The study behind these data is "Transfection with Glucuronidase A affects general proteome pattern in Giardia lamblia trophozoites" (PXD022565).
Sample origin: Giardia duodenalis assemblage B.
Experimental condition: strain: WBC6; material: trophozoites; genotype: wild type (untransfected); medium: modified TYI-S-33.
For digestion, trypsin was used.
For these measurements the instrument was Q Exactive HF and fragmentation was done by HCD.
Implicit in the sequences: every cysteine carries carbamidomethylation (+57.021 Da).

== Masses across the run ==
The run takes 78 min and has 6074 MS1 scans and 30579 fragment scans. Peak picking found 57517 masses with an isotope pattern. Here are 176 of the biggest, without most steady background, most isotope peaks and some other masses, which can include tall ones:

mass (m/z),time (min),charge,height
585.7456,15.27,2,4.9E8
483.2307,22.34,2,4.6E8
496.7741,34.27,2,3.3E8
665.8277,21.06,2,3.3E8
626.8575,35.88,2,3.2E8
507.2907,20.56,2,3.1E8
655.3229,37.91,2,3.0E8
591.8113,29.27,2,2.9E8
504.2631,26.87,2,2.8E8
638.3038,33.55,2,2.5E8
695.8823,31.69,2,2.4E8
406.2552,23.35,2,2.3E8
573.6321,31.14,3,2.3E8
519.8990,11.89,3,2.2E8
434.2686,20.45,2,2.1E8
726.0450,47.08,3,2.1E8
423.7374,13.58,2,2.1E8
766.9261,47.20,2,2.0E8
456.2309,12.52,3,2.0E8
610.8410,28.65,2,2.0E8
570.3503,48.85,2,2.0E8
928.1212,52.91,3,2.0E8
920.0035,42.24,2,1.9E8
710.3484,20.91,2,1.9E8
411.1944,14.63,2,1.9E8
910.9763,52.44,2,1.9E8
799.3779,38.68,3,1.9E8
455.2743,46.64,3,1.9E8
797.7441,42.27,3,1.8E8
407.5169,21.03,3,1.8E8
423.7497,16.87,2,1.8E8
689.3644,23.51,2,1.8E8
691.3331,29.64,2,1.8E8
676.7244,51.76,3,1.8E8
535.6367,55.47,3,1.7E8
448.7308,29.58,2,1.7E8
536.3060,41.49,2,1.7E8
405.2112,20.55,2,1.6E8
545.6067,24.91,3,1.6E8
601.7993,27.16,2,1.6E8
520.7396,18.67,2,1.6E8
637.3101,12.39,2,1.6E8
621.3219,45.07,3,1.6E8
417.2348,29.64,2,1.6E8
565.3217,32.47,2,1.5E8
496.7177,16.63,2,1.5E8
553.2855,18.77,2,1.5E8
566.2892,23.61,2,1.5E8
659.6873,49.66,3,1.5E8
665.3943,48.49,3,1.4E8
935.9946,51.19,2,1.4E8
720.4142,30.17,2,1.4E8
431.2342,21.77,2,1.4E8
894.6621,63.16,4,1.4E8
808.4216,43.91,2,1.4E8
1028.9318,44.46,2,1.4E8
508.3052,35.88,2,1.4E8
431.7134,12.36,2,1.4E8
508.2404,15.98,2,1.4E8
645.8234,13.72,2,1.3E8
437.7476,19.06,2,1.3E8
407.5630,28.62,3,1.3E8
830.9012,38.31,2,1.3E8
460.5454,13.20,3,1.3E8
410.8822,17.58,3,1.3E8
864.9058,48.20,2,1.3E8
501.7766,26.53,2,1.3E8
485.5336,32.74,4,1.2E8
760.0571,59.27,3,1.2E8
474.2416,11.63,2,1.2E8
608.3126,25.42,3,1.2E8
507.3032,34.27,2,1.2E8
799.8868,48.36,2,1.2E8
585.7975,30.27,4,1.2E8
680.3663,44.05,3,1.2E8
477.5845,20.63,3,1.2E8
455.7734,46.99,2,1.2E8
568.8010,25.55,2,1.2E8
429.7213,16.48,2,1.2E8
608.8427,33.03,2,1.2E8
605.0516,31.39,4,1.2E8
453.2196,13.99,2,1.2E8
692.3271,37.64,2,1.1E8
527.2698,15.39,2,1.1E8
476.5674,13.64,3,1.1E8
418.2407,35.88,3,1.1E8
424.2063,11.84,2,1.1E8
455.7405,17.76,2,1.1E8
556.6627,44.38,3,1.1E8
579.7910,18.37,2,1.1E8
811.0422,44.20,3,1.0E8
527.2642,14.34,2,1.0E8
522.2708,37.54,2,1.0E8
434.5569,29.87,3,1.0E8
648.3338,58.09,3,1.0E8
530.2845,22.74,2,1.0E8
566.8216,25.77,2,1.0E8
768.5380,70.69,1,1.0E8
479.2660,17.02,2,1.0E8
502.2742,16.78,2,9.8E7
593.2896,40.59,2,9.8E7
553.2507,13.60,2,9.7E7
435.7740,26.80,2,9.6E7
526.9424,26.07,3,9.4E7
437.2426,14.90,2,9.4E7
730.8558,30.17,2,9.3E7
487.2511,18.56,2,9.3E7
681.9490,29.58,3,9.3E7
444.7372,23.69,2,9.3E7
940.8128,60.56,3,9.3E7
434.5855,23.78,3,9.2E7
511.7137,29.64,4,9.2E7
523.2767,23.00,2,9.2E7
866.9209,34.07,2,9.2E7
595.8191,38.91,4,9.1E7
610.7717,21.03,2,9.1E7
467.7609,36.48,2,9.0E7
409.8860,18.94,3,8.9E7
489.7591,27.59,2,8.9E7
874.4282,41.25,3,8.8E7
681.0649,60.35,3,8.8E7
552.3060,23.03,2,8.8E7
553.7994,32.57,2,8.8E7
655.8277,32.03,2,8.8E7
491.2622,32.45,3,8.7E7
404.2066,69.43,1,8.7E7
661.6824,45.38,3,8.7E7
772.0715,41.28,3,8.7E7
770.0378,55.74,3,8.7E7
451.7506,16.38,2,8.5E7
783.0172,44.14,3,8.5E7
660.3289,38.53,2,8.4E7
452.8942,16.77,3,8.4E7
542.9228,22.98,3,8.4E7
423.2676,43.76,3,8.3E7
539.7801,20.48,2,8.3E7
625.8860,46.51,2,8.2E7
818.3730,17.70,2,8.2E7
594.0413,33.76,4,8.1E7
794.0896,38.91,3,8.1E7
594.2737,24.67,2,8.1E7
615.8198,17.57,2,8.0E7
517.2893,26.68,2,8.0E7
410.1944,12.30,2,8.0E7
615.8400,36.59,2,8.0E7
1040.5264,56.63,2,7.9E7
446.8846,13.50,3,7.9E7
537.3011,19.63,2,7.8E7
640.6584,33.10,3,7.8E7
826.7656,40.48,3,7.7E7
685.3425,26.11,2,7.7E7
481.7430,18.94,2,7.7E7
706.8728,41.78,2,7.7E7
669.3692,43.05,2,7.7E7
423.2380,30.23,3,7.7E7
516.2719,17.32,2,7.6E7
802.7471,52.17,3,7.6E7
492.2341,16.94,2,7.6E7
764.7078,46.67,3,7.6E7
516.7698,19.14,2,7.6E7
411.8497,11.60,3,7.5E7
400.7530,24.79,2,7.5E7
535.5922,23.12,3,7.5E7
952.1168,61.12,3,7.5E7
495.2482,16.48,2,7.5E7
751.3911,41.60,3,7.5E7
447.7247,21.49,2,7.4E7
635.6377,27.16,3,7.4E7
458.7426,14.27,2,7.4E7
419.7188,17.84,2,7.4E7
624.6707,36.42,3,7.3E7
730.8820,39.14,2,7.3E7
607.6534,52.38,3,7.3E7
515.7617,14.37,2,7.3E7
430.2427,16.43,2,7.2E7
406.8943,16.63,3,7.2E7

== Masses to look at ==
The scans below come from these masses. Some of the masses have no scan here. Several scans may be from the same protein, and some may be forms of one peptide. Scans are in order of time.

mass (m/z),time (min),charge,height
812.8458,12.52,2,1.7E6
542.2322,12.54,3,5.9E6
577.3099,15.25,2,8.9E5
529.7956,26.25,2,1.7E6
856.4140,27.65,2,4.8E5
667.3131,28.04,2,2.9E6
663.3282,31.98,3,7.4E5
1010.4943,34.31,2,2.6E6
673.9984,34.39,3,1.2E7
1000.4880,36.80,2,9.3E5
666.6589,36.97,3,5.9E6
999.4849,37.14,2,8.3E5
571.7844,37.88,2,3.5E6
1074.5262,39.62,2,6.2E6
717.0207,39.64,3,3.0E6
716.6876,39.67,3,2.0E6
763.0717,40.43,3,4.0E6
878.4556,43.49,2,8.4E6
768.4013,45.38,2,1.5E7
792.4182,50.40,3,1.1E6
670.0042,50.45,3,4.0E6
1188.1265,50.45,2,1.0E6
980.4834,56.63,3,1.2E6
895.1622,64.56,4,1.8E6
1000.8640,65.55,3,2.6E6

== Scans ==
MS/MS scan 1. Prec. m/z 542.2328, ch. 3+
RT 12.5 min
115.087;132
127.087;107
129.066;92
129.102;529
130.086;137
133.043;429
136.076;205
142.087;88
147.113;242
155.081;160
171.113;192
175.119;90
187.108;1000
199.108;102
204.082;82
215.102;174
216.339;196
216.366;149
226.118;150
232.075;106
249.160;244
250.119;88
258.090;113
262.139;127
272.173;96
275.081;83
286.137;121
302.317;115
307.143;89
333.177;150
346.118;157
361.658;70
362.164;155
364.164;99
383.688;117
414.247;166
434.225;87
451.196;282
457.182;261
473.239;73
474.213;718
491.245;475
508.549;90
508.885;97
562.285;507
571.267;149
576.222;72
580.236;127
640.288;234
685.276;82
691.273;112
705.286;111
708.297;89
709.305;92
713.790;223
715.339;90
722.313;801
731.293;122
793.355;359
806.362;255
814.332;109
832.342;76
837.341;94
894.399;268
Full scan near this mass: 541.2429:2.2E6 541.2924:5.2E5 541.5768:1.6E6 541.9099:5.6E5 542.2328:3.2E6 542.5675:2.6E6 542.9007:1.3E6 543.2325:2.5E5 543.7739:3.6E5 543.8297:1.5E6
Possible peptides:
1) KCNAPCTACAGTADK (99%)
Annotated peaks:
129.066: AG internal
129.102: y_1-H2O
130.086: y_1-NH3
133.043: imm. C(cam)
147.113: y_1
204.082: AC-CO internal
232.075: AC internal
258.090: PC internal
262.139: y_2
275.081: CN internal
286.137: b_5(2+)
333.177: y_3
346.118: CNA internal
361.658: y_7(2+)
434.225: y_4
457.182: b_4-NH3
473.239: y_5-H2O
474.213: b_4
491.245: y_5
562.285: y_6
571.267: b_5
705.286: y_7-NH3
722.313: y_7
731.293: b_6
793.355: y_8
814.332: b_7-H2O
832.342: b_7
894.399: y_9

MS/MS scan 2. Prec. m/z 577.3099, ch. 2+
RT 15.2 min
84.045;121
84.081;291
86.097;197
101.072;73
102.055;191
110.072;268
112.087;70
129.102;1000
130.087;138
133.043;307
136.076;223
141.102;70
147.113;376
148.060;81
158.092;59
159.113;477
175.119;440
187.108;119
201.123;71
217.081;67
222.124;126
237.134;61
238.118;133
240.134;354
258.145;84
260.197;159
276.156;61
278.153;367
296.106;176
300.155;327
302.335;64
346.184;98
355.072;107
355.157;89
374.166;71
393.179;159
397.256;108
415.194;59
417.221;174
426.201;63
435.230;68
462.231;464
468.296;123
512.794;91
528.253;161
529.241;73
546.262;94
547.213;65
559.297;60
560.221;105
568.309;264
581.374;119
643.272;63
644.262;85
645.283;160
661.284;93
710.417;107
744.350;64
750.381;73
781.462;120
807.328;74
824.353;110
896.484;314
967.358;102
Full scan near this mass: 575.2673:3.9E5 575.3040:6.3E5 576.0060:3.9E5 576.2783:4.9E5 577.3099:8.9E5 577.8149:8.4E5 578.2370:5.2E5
Possible peptides:
1) EKDAEIAHLK (90%)
Annotated peaks:
84.045: imm. E-H2O
84.081: imm. K-NH3
86.097: imm. L/I
102.055: a_1
110.072: imm. H
129.102: y_1-H2O
130.087: y_1-NH3
147.113: y_1
240.134: b_2-H2O
258.145: b_2
260.197: y_2
355.157: b_3-H2O
397.256: y_3
426.201: b_4-H2O
468.296: y_4
512.794: y_9(2+)
568.309: prec-H2O(2+)
581.374: y_5
710.417: y_6
781.462: y_7
896.484: y_8

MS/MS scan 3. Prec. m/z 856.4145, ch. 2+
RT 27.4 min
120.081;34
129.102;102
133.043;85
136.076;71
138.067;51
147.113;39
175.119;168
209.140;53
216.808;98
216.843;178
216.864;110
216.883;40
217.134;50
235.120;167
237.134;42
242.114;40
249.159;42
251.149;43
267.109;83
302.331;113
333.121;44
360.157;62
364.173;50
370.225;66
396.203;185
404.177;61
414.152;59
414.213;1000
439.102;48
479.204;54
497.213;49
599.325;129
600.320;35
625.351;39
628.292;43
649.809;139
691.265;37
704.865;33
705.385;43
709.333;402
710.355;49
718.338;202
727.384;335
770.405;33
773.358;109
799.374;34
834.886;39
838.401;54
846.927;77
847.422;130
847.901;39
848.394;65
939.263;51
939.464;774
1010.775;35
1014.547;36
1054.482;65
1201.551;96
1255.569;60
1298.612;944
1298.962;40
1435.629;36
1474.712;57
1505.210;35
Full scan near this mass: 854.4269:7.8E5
Possible peptides:
1) YLHPFDPDQPQAQR (99%)
Annotated peaks:
120.081: imm. F
136.076: imm. Y
175.119: y_1
235.120: HP internal
249.159: a_2
251.149: LH internal
360.157: PFD internal
396.203: b_3-H2O
414.213: b_3
497.213: HPFD internal
599.325: y_5
649.809: y_11(2+)
709.333: y_12-H2O(2+)
710.355: y_6-NH3
718.338: y_12(2+)
727.384: y_6
773.358: b_6
847.901: prec-NH3(2+)
939.464: y_8
1054.482: y_9
1201.551: y_10
1298.612: y_11

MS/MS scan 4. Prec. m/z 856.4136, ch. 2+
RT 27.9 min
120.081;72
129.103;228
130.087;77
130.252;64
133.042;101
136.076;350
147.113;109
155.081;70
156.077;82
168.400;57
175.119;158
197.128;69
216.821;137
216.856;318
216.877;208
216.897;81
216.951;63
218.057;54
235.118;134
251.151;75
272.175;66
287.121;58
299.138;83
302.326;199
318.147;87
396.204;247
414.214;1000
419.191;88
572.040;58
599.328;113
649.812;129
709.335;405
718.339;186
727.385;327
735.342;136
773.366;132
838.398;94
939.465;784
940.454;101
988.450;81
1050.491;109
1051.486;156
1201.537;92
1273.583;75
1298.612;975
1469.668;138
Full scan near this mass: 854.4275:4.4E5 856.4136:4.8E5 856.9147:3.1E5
Same precursor as scan 3 and at about the same time. Recurring here: that scan's b_6, y_1, y_5, y_6, y_8, y_11, y_11(2+) and y_12(2+).
Possible peptides:
1) YLHPFDPDQPQAQR (99%)
Annotated peaks:
120.081: imm. F
136.076: imm. Y
175.119: y_1
235.118: HP internal
251.151: LH internal
396.204: b_3-H2O
414.214: b_3
599.328: y_5
649.812: y_11(2+)
709.335: y_12-H2O(2+)
718.339: y_12(2+)
727.385: y_6
773.366: b_6
939.465: y_8
1298.612: y_11

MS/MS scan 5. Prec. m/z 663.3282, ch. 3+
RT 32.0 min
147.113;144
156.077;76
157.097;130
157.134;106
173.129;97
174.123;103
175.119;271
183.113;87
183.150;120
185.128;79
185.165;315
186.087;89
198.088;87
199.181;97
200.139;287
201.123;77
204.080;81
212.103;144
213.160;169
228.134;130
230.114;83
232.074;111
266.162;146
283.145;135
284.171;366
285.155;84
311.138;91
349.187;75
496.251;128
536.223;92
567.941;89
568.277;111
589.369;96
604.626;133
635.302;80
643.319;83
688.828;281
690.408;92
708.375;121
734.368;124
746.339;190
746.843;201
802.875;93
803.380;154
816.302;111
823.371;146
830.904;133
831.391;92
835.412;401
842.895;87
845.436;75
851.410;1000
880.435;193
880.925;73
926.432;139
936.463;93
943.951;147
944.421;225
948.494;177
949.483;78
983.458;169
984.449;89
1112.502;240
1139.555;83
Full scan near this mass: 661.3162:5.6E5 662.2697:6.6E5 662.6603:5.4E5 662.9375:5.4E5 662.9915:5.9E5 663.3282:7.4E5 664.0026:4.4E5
Possible peptides:
1) VGQPLDQECWSQINRR picked at isotope +2 (90%)
Annotated peaks:
157.097: b_2
175.119: y_1
285.155: b_3
567.941: y_13(3+)
568.277: y_13(3+) iso1
688.828: y_10(2+)
746.339: y_11(2+)
746.843: y_11(2+) iso1
802.875: y_12(2+)
803.380: y_12(2+) iso1
842.895: y_13-NH3(2+)
851.410: y_13(2+)
943.951: y_15(2+)

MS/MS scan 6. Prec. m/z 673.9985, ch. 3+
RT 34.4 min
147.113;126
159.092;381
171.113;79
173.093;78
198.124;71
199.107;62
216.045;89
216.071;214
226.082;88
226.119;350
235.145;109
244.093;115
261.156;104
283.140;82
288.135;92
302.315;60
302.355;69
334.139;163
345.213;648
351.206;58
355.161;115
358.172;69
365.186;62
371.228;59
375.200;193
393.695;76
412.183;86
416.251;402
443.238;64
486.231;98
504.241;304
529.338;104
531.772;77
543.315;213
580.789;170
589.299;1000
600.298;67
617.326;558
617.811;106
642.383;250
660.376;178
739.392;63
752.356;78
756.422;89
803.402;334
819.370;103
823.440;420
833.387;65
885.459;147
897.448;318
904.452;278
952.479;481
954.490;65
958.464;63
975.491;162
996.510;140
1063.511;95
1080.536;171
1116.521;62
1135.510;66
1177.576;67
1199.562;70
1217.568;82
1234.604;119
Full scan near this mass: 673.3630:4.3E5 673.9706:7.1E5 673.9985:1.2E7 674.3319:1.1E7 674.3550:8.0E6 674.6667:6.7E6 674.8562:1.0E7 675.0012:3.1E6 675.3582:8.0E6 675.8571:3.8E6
Possible peptides:
1) KIETAVNECATWLENNK (99%)
Annotated peaks:
147.113: y_1
159.092: imm. W
261.156: y_2
358.172: y_3-NH3
371.228: b_3
375.200: y_3
393.695: y_6-NH3(2+)
443.238: b_8(2+)
486.231: y_4-H2O
504.241: y_4
543.315: b_5
600.298: y_5-NH3
617.326: y_5
642.383: b_6
739.392: b_7-NH3
756.422: b_7
803.402: y_6
885.459: b_8
904.452: y_7
958.464: y_8-NH3
975.491: y_8
1116.521: b_10
1135.510: y_9
1199.562: b_11-H2O
1217.568: b_11
Further peaks fit a co-eluting peptide: LGPQEYMIAPTK [z=2] - b_2 171.113, y_3 345.213, y_4 416.251, y_5 529.338, y_6 660.376, b_7 819.370, y_7 823.440, y_8 952.479, y_9 1080.536

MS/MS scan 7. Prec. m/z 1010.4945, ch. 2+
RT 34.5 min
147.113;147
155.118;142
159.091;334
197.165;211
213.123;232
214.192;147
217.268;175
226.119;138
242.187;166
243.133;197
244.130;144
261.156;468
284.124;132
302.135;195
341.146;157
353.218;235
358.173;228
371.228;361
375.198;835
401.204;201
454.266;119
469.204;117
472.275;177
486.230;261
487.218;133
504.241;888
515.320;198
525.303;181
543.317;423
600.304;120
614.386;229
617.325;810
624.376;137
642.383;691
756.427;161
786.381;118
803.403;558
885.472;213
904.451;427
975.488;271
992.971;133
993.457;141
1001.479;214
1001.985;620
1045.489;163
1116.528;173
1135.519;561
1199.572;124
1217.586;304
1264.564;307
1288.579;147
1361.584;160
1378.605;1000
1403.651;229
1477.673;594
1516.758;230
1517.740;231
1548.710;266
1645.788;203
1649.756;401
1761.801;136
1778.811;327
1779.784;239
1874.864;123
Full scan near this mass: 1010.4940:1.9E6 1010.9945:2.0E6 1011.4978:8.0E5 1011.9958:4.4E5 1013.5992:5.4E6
The same neutral mass as scan 6, in a different charge state and at about the same time. Shared peaks include scan 6's y_2, y_3, y_4, y_5, y_6, y_7, y_8 and y_9.
Possible peptides:
1) KIETAVNECATWLENNK (99%)
Annotated peaks:
147.113: y_1
159.091: imm. W
214.192: a_2
242.187: b_2
243.133: IE internal
244.130: y_2-NH3
261.156: y_2
284.124: ETA-H2O internal
302.135: ETA internal
353.218: b_3-H2O
358.173: y_3-NH3
371.228: b_3
375.198: y_3
401.204: ETAV internal
454.266: b_4-H2O
472.275: b_4
486.230: y_4-H2O
487.218: y_4-NH3
504.241: y_4
515.320: a_5
525.303: b_5-H2O
543.317: b_5
600.304: y_5-NH3
614.386: a_6
617.325: y_5
624.376: b_6-H2O
642.383: b_6
756.427: b_7
786.381: y_6-NH3
803.403: y_6
885.472: b_8
904.451: y_7
975.488: y_8
1001.479: prec-H2O(2+)
1001.985: prec-NH3(2+)
1045.489: b_9
1116.528: b_10
1135.519: y_9
1199.572: b_11-H2O
1217.586: b_11
1264.564: y_10
1361.584: y_11-NH3
1378.605: y_11
1403.651: b_12
1477.673: y_12
1516.758: b_13
1548.710: y_13
1645.788: b_14
1649.756: y_14
1778.811: y_15
1874.864: y_16-NH3

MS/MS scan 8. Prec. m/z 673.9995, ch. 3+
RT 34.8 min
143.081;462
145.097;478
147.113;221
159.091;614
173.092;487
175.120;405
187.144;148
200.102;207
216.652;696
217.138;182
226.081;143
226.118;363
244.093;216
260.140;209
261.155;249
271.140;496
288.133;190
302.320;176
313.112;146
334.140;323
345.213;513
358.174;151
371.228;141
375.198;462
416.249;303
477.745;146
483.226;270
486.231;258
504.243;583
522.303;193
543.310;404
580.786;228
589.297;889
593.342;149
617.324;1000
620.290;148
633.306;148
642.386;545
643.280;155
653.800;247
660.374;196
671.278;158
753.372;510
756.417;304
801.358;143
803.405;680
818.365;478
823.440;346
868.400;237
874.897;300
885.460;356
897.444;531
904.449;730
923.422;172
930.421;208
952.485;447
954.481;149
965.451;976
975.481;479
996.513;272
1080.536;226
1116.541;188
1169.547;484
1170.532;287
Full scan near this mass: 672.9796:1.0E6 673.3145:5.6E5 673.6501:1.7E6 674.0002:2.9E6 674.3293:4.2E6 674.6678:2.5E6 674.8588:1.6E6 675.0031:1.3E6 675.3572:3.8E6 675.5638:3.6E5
The same neutral mass as scan 7, at another charge and at about the same time. Recurring here: scan 7's y_1, y_2, y_3, y_4, y_5, y_6, y_7 and y_8.
Possible peptides:
1) KIETAVNECATWLENNK (99%)
Annotated peaks:
147.113: y_1
159.091: imm. W
261.155: y_2
358.174: y_3-NH3
371.228: b_3
375.198: y_3
486.231: y_4-H2O
504.243: y_4
543.310: b_5
617.324: y_5
642.386: b_6
756.417: b_7
803.405: y_6
885.460: b_8
904.449: y_7
975.481: y_8
1116.541: b_10
Further peaks fit a co-eluting peptide: LGPQEYMIAPTK [z=2] - y_3 345.213, y_4 416.249, y_6 660.374, y_7 823.440, y_8 952.485, y_9 1080.536

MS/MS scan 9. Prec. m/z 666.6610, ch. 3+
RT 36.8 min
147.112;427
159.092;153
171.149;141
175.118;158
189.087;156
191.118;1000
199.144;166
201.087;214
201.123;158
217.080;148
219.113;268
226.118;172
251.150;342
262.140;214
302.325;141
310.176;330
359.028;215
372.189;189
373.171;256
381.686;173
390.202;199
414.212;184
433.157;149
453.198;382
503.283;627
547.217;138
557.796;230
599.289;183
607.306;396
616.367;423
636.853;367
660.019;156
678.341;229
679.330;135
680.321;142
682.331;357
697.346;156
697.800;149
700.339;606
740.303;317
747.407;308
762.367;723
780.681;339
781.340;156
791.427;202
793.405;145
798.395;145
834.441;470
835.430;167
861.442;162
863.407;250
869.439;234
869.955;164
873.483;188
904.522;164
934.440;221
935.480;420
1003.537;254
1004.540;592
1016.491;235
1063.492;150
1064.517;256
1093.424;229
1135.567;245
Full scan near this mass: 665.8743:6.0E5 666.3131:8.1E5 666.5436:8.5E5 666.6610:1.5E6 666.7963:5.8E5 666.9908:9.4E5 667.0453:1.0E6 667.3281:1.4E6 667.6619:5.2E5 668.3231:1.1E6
Possible peptides:
1) LHYANTYAETSMILQDK (99%)
Annotated peaks:
147.112: y_1
251.150: b_2
262.140: y_2
372.189: y_3-H2O
373.171: y_3-NH3
390.202: y_3
414.212: b_3
503.283: y_4
599.289: b_5
616.367: y_5
682.331: b_6-H2O
700.339: b_6
747.407: y_6
834.441: y_7
863.407: b_7
934.440: b_8
935.480: y_8
1063.492: b_9
1064.517: y_9
1135.567: y_10

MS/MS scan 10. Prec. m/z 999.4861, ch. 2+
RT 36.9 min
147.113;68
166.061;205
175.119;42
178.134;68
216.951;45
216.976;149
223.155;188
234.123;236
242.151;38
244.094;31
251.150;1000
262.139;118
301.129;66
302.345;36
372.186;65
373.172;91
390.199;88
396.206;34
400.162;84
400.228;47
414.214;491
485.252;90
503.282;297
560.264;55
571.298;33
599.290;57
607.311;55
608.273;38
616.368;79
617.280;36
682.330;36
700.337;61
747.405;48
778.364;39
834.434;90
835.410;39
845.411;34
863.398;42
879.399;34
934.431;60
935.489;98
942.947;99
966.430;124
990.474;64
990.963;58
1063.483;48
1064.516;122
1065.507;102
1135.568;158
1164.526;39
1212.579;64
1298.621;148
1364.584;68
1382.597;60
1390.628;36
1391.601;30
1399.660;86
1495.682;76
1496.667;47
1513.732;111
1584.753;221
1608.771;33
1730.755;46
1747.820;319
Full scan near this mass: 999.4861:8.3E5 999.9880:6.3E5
Same neutral mass as scan 9, in a different charge state and at about the same time. Shared peaks include scan 9's y_3, y_4, y_5, y_6, y_7, y_8, y_9 and y_10.
Possible peptides:
1) LHYANTYAETSMILQDK (99%)
Annotated peaks:
147.113: y_1
223.155: a_2
242.151: LQ internal
244.094: QD internal
251.150: b_2
262.139: y_2
301.129: HY internal
372.186: y_3-H2O
373.172: y_3-NH3
390.199: y_3
396.206: b_3-H2O
414.214: b_3
485.252: b_4
503.282: y_4
571.298: a_5
599.290: b_5
616.368: y_5
617.280: b_11-H2O(2+)
682.330: b_6-H2O
700.337: b_6
747.405: y_6
834.434: y_7
835.410: a_7
845.411: b_7-H2O
863.398: b_7
934.431: b_8
935.489: y_8
942.947: y_16(2+)
990.474: prec-H2O(2+)
990.963: prec-NH3(2+)
1063.483: b_9
1064.516: y_9
1135.568: y_10
1164.526: b_10
1298.621: y_11
1364.584: b_12-H2O
1382.597: b_12
1399.660: y_12
1495.682: b_13
1496.667: y_13-NH3
1513.732: y_13
1584.753: y_14
1608.771: b_14
1747.820: y_15

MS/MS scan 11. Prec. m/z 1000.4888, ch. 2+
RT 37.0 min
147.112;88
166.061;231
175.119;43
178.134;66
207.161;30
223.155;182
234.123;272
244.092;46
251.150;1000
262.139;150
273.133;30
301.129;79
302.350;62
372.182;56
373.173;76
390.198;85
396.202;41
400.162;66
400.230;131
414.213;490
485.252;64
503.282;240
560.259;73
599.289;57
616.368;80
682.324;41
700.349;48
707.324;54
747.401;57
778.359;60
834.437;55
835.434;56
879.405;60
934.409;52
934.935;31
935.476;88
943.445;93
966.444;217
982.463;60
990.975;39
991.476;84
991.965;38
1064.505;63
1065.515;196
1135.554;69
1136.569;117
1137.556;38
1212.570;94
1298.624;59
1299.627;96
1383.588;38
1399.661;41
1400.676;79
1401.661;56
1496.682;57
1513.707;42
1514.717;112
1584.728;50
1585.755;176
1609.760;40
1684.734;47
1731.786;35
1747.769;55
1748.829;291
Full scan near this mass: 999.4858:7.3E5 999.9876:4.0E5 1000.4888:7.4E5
Possible peptides:
1) LHYANTYAETSMILQDK picked at isotope +2 (99%)
Annotated peaks:
147.112: y_1
223.155: a_2
244.092: QD internal
251.150: b_2
262.139: y_2
273.133: HY-CO internal
301.129: HY internal
372.182: y_3-H2O
373.173: y_3-NH3
390.198: y_3
396.202: b_3-H2O
414.213: b_3
485.252: b_4
503.282: y_4
599.289: b_5
616.368: y_5
682.324: b_6-H2O
700.349: b_6
747.401: y_6
834.437: y_7
835.434: y_7 iso1
935.476: y_8
990.975: prec-NH3(2+)
991.476: prec-NH3(2+) iso1
1135.554: y_10
1298.624: y_11
1299.627: y_11 iso1
1399.661: y_12
1400.676: y_12 iso1
1496.682: y_13-NH3
1513.707: y_13
1514.717: y_13 iso1
1584.728: y_14

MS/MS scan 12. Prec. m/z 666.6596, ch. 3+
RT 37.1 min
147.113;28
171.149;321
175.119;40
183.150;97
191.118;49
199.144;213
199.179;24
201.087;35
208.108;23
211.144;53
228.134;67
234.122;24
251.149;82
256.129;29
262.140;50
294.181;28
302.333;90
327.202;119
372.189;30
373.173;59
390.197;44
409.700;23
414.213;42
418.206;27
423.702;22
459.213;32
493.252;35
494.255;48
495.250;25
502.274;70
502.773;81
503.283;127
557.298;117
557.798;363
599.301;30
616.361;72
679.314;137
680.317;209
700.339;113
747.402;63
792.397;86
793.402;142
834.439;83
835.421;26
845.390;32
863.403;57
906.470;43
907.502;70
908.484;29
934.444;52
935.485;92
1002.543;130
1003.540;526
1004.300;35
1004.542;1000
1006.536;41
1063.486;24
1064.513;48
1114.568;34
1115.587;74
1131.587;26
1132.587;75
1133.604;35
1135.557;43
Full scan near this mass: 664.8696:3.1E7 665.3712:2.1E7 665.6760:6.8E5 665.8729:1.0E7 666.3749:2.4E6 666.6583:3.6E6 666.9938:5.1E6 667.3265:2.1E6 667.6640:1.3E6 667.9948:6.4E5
The same neutral mass as scan 10, in a different charge state and at about the same time. Recurring here: that scan's y_3, y_4, y_5, y_6, y_7, y_8, y_9 and y_10.
Possible peptides:
1) LHYANTYAETSMILQDK (99%)
Annotated peaks:
147.113: y_1
234.122: b_4-H2O(2+)
251.149: b_2
262.140: y_2
372.189: y_3-H2O
373.173: y_3-NH3
390.197: y_3
414.213: b_3
459.213: b_8-NH3(2+)
503.283: y_4
599.301: b_5
616.361: y_5
700.339: b_6
747.402: y_6
834.439: y_7
845.390: b_7-H2O
863.403: b_7
934.444: b_8
935.485: y_8
1063.486: b_9
1064.513: y_9
1135.557: y_10

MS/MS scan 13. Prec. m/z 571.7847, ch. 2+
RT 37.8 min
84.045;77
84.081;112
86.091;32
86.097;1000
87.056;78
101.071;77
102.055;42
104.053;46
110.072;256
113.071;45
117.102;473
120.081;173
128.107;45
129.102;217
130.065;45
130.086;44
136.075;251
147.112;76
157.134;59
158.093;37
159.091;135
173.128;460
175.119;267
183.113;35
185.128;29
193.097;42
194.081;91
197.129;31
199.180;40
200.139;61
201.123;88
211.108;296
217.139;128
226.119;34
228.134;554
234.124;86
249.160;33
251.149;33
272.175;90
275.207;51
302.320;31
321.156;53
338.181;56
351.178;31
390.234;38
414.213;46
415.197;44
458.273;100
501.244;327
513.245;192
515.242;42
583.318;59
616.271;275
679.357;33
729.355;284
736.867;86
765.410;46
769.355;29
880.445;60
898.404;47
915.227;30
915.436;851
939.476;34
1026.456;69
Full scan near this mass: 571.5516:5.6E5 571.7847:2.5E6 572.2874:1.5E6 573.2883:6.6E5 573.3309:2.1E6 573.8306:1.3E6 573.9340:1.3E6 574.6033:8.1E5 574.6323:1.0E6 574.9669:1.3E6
Possible peptides:
1) VQWIDYYR (99%)
Annotated peaks:
84.045: imm. Q-NH3
86.097: imm. L/I
101.071: imm. Q
136.075: imm. Y
158.093: y_1-NH3
159.091: imm. W
175.119: y_1
200.139: a_2
211.108: b_2-NH3
228.134: b_2
321.156: y_2-NH3
338.181: y_2
414.213: b_3
415.197: WID internal
501.244: y_3
513.245: y_7-H2O(2+)
616.271: y_4
729.355: y_5
898.404: y_6-NH3
915.436: y_6

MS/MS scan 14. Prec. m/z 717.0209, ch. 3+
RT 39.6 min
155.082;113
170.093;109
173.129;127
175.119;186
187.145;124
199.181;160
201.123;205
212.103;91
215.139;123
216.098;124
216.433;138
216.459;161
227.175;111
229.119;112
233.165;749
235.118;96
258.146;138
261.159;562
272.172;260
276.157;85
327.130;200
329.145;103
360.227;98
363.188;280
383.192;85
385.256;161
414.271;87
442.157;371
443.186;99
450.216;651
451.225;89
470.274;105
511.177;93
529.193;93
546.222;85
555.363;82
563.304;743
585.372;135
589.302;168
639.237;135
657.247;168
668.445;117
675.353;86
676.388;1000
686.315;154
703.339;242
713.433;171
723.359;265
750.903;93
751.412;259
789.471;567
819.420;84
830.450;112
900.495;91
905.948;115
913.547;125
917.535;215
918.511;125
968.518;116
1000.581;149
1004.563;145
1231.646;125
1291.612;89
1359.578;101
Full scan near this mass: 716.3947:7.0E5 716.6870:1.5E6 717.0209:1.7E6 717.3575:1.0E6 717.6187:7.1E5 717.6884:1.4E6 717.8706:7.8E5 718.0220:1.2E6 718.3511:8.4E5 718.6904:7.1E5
Possible peptides:
1) FIVNDNPGGDDSQIILSSEK picked at isotope +1 (99%)
Annotated peaks:
155.082: PG internal
173.129: LS-CO internal
199.181: II-CO internal
201.123: LS internal
212.103: NP internal
216.098: SQ internal
227.175: II internal
233.165: a_2
258.146: y_2-H2O
261.159: b_2
276.157: y_2
327.130: DNP internal
329.145: VND internal
360.227: b_3
363.188: y_3
442.157: PGGDD internal
443.186: VNDN internal
450.216: y_4
563.304: y_5
589.302: b_5
676.388: y_6
686.315: b_6-NH3
703.339: b_6
723.359: y_14(2+)
789.471: y_7
900.495: y_8-NH3
917.535: y_8
1004.563: y_9
1359.578: b_13

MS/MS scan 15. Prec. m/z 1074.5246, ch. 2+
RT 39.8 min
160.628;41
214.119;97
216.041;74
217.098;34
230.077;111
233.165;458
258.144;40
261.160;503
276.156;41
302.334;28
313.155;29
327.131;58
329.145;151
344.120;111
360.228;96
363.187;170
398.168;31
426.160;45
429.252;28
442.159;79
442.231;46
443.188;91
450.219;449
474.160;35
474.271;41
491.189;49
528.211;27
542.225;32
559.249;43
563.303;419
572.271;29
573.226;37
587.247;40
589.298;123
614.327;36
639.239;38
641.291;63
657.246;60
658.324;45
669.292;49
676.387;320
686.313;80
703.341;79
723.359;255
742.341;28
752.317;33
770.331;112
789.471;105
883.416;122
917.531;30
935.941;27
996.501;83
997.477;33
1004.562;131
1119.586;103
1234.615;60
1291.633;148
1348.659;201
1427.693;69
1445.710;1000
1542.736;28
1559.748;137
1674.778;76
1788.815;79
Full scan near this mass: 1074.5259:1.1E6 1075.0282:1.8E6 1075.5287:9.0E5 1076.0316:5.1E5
Possible peptides:
1) FIVNDNPGGDDSQIILSSEK (99%)
Annotated peaks:
214.119: VN internal
230.077: ND internal
233.165: a_2
258.144: y_2-H2O
261.160: b_2
276.156: y_2
327.131: DNP internal
329.145: VND internal
344.120: NDN internal
360.228: b_3
363.187: y_3
442.159: PGGDD internal
442.231: IVND internal
443.188: VNDN internal
450.219: y_4
474.271: b_4
563.303: y_5
572.271: b_5-NH3
589.298: b_5
676.387: y_6
686.313: b_6-NH3
703.341: b_6
723.359: y_14(2+)
789.471: y_7
917.531: y_8
935.941: y_18-NH3(2+)
1004.562: y_9
1119.586: y_10
1234.615: y_11
1291.633: y_12
1348.659: y_13
1427.693: y_14-H2O
1445.710: y_14
1542.736: y_15-NH3
1559.748: y_15
1674.778: y_16
1788.815: y_17

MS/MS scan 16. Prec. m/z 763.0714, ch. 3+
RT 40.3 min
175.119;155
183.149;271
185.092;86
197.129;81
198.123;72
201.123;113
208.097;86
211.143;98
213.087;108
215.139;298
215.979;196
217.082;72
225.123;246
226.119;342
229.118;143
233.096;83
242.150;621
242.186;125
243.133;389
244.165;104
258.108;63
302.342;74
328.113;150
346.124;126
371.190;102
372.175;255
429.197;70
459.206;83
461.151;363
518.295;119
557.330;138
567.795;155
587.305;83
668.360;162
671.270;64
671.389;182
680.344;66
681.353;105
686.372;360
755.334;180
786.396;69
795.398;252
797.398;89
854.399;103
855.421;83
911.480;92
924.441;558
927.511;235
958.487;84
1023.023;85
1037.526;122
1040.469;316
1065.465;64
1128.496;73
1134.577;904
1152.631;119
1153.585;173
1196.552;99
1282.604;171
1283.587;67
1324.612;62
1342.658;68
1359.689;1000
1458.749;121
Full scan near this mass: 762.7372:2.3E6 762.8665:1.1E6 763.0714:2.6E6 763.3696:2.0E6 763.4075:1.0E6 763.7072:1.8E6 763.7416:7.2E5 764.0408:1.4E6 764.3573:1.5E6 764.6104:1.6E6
Possible peptides:
1) LQESELKVPQPIENYTIER picked at isotope +1 (99%)
Annotated peaks:
175.119: y_1
183.149: PI-CO internal
197.129: VP internal
198.123: PQ-CO internal
211.143: PI internal
215.139: TI internal
217.082: ES internal
225.123: b_2-NH3
226.119: PQ internal
242.150: b_2
242.186: LK internal
243.133: EL internal
258.108: QE internal
328.113: ESE-H2O internal
346.124: ESE internal
371.190: b_3
459.206: ESEL internal
518.295: y_4
567.795: y_9(2+)
680.344: y_11(2+)
681.353: y_5
795.398: y_6
924.441: y_7
927.511: b_8
1023.023: y_17(2+)
1037.526: y_8
1134.577: y_9
1152.631: b_10
1342.658: y_11-NH3
1359.689: y_11
1458.749: y_12

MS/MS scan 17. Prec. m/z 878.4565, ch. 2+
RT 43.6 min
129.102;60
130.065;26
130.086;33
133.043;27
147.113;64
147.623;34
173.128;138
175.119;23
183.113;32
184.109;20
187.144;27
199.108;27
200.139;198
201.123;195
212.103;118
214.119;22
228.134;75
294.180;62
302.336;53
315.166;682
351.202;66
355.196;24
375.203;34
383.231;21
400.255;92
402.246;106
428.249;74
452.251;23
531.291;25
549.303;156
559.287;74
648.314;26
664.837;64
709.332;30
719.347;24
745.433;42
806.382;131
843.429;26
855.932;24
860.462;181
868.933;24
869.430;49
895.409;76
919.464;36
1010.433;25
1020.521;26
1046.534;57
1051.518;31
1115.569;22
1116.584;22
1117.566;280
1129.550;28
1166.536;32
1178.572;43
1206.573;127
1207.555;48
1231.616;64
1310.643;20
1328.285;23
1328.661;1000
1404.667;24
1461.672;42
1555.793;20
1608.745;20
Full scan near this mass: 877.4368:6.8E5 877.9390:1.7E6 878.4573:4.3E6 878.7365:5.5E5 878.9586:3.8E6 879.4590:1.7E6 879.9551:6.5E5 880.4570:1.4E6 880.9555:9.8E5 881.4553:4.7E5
Possible peptides:
1) TVNIPNPTISAMDLGGR (99%)
Annotated peaks:
173.128: a_2
175.119: y_1
183.113: b_2-H2O
184.109: PN-CO internal
199.108: PT internal
200.139: NI-CO internal
201.123: b_2
212.103: PN internal
214.119: VN internal
228.134: NI internal
315.166: b_3
400.255: a_4
402.246: y_4
428.249: b_4
559.287: y_11(2+)
648.314: y_6
664.837: y_13(2+)
719.347: y_7
806.382: y_8
919.464: y_9
1020.521: y_10
1117.566: y_11
1231.616: y_12
1310.643: y_13-H2O
1328.661: y_13
1555.793: y_15

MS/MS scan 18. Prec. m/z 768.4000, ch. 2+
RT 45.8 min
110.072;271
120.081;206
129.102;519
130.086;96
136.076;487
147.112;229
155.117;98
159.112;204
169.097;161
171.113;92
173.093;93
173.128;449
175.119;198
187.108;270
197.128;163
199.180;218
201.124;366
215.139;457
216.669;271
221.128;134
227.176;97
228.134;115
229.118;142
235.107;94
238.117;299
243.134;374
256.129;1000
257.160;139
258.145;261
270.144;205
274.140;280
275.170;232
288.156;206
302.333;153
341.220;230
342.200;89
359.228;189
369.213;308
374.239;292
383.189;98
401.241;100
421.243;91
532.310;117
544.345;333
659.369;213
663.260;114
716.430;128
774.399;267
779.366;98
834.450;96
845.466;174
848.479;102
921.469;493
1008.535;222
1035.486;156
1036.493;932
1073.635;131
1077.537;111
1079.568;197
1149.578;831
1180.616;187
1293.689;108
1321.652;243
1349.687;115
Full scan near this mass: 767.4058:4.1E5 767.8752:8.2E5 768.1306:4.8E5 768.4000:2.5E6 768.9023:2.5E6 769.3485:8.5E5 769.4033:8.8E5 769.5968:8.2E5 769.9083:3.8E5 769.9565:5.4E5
Possible peptides:
1) VSSILDFDDGLVQK (99%)
Annotated peaks:
120.081: imm. F
129.102: y_1-H2O
130.086: y_1-NH3
147.112: y_1
159.112: a_2
169.097: b_2-H2O
171.113: GL internal
173.128: SI-CO internal
187.108: b_2
199.180: IL-CO internal
201.124: SI internal
227.176: IL internal
228.134: VQ internal
229.118: LD internal
256.129: b_3-H2O
257.160: y_2-H2O
258.145: y_2-NH3
270.144: SSI-H2O internal
274.140: b_3
275.170: y_2
288.156: SSI internal
341.220: LVQ internal
342.200: ILD internal
369.213: b_4-H2O
374.239: y_3
401.241: SSIL internal
544.345: y_5
659.369: y_6
774.399: y_7
921.469: y_8
1036.493: y_9
1149.578: y_10
1349.687: y_12

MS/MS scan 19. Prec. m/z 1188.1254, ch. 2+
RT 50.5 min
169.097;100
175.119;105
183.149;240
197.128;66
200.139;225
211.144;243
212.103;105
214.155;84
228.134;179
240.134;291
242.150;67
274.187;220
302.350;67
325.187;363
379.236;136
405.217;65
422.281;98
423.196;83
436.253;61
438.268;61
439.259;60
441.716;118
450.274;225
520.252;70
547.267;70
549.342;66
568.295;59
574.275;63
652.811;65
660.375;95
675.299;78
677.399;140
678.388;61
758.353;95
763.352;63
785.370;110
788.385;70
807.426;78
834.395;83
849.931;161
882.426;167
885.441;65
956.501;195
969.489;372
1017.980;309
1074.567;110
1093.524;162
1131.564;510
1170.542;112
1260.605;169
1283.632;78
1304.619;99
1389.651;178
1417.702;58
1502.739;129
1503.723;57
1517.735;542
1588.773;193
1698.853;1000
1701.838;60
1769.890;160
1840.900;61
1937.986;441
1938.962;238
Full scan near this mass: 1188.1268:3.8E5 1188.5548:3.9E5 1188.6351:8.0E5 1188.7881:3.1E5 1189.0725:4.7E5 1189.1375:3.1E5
Possible peptides:
1) NLPLPAAPVLEEPSLATGTDDVR (99%)
Annotated peaks:
169.097: PA internal
175.119: y_1
183.149: LP-CO internal
197.128: PV internal
200.139: a_2
211.144: LP internal
228.134: b_2
240.134: PAA internal
274.187: y_2
325.187: b_3
379.236: PLPA internal
436.253: PAAPV internal
438.268: b_4
450.274: PLPAA internal
549.342: PAAPVL internal
568.295: PVLEE internal
660.375: b_7-NH3
677.399: b_7
763.352: y_7
834.395: y_8
849.931: y_16(2+)
885.441: y_17(2+)
969.489: y_19(2+)
1074.567: y_21(2+)
1131.564: y_11
1260.605: y_12
1389.651: y_13
1502.739: y_14
1698.853: y_16
1769.890: y_17
1937.986: y_19

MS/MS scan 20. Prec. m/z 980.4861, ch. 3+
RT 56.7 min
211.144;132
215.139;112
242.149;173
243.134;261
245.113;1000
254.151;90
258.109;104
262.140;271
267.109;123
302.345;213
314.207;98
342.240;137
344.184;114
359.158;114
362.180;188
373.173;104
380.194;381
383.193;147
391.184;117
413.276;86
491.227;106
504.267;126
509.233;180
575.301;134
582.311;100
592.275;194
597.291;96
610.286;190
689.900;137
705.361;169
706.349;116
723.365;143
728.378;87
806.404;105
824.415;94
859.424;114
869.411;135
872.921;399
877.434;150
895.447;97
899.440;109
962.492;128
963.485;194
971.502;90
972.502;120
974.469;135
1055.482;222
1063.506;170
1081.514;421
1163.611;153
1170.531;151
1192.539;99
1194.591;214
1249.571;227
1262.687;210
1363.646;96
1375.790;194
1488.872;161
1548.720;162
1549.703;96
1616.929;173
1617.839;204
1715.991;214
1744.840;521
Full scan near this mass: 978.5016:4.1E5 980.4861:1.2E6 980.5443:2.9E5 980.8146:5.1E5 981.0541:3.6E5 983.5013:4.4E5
Possible peptides:
1) ELHETLTAADIPVGELGHWYMALEDK picked at isotope +1 (99%)
Annotated peaks:
211.144: IP internal
215.139: a_2
243.134: b_2
245.113: y_2-NH3
254.151: PVG internal
258.109: AAD internal
262.140: y_2
267.109: HE internal
344.184: ETL internal
359.158: TAAD internal
362.180: b_6(2+)
373.173: y_3-H2O
380.194: b_3
383.193: PVGE internal
391.184: y_3
491.227: b_4-H2O
504.267: y_4
509.233: b_4
575.301: y_5
592.275: b_5-H2O
610.286: b_5
705.361: b_6-H2O
706.349: y_6
723.365: b_6
806.404: b_7-H2O
824.415: b_7
869.411: y_7
872.921: y_15(2+)
877.434: b_8-H2O
895.447: b_8
899.440: y_24(3+)
974.469: prec-NH3(3+)
1055.482: y_8
1063.506: b_10-H2O
1081.514: b_10
1192.539: y_9
1194.591: b_11
1249.571: y_10
1548.720: y_13
1744.840: y_15

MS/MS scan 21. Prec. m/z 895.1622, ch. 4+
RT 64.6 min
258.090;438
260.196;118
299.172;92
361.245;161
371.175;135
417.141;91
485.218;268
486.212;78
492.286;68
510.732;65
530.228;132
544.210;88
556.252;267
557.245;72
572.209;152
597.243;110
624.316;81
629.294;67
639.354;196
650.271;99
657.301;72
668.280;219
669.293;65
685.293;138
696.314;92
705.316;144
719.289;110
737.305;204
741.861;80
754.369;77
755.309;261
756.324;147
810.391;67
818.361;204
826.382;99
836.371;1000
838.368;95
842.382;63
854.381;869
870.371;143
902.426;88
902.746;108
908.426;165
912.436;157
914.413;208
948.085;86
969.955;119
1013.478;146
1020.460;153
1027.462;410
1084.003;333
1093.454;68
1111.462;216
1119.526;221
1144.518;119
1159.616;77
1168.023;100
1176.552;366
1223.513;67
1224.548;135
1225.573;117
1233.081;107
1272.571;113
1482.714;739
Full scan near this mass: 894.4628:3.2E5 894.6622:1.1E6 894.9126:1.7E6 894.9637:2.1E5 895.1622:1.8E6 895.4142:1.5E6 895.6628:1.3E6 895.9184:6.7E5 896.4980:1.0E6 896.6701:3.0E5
Possible peptides: not identified
Some peaks fit a peptide that may have been co-isolated: EMAQHASVPCINALDDFGHPLQMVCDFMTIK [z=4] - y_2 260.196, y_3 361.245, y_4 492.286, b_5 597.243, y_5 639.354, b_6 668.280, b_7 755.309, b_8 854.381, y_7 914.413, y_8 1013.478, b_10 1111.462, y_9 1144.518, b_11 1224.548, y_10 1272.571, y_12 1482.714

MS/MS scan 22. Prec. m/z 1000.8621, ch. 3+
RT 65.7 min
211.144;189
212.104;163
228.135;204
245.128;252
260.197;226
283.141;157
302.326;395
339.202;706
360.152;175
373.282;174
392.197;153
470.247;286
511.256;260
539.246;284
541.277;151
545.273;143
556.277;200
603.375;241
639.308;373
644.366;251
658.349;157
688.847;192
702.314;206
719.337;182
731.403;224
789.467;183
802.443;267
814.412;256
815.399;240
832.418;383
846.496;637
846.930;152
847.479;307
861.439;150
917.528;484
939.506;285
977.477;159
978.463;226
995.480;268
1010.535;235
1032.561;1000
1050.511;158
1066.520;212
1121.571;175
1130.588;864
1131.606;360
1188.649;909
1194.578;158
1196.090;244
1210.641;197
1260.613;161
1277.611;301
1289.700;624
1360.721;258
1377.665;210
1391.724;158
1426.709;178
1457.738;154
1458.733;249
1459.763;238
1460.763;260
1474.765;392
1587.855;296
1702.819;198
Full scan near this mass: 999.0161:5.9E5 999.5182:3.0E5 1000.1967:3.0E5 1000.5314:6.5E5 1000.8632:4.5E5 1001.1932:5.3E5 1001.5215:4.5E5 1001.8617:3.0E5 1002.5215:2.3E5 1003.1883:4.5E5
Possible peptides:
1) LSAPIQMPLSFLFETDSLAHASPATISR (45%)
2) LSAPLQMPLSFLFETDSLAHASPATISR (45%)
Leucine and isoleucine cannot be told apart here.
From: Dynein heavy chain (QR46_4579, A0A132NMZ8)
Annotated peaks, assuming the first:
245.128: y_2-NH3
470.247: y_9(2+)
644.366: y_6
731.403: y_7
802.443: y_8
939.506: y_9
1010.535: y_10
1121.571: y_21-H2O(2+)
1130.588: y_21(2+)
1196.090: y_22(2+)
1210.641: y_12
1391.724: y_26-H2O(2+)
1426.709: y_14
1702.819: y_16

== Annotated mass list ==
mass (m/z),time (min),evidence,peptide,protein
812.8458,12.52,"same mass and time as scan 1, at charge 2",KCNAPCTACAGTADK,-
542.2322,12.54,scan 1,KCNAPCTACAGTADK,-
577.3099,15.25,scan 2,EKDAEIAHLK,-
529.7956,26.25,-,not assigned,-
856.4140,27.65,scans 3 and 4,YLHPFDPDQPQAQR,-
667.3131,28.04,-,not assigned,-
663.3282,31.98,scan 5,VGQPLDQECWSQINRR picked at isotope +2,-
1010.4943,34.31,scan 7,KIETAVNECATWLENNK,-
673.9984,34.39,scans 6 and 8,KIETAVNECATWLENNK,-
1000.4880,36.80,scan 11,LHYANTYAETSMILQDK picked at isotope +2,-
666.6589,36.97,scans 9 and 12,LHYANTYAETSMILQDK,-
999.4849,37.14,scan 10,LHYANTYAETSMILQDK,-
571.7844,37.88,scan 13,VQWIDYYR,-
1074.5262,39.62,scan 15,FIVNDNPGGDDSQIILSSEK,-
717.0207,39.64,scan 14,FIVNDNPGGDDSQIILSSEK picked at isotope +1,-
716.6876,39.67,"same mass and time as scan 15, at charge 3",FIVNDNPGGDDSQIILSSEK,-
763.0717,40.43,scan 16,LQESELKVPQPIENYTIER picked at isotope +1,-
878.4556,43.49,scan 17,TVNIPNPTISAMDLGGR,-
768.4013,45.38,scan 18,VSSILDFDDGLVQK,-
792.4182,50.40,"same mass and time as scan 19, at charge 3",NLPLPAAPVLEEPSLATGTDDVR,-
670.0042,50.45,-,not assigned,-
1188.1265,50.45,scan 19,NLPLPAAPVLEEPSLATGTDDVR,-
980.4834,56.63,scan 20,ELHETLTAADIPVGELGHWYMALEDK picked at isotope +1,-
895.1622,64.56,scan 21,not assigned,-
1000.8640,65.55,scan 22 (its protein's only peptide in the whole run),LSAPIQMPLSFLFETDSLAHASPATISR (I or L uncertain),Dynein heavy chain (A0A132NMZ8) (rests on one peptide)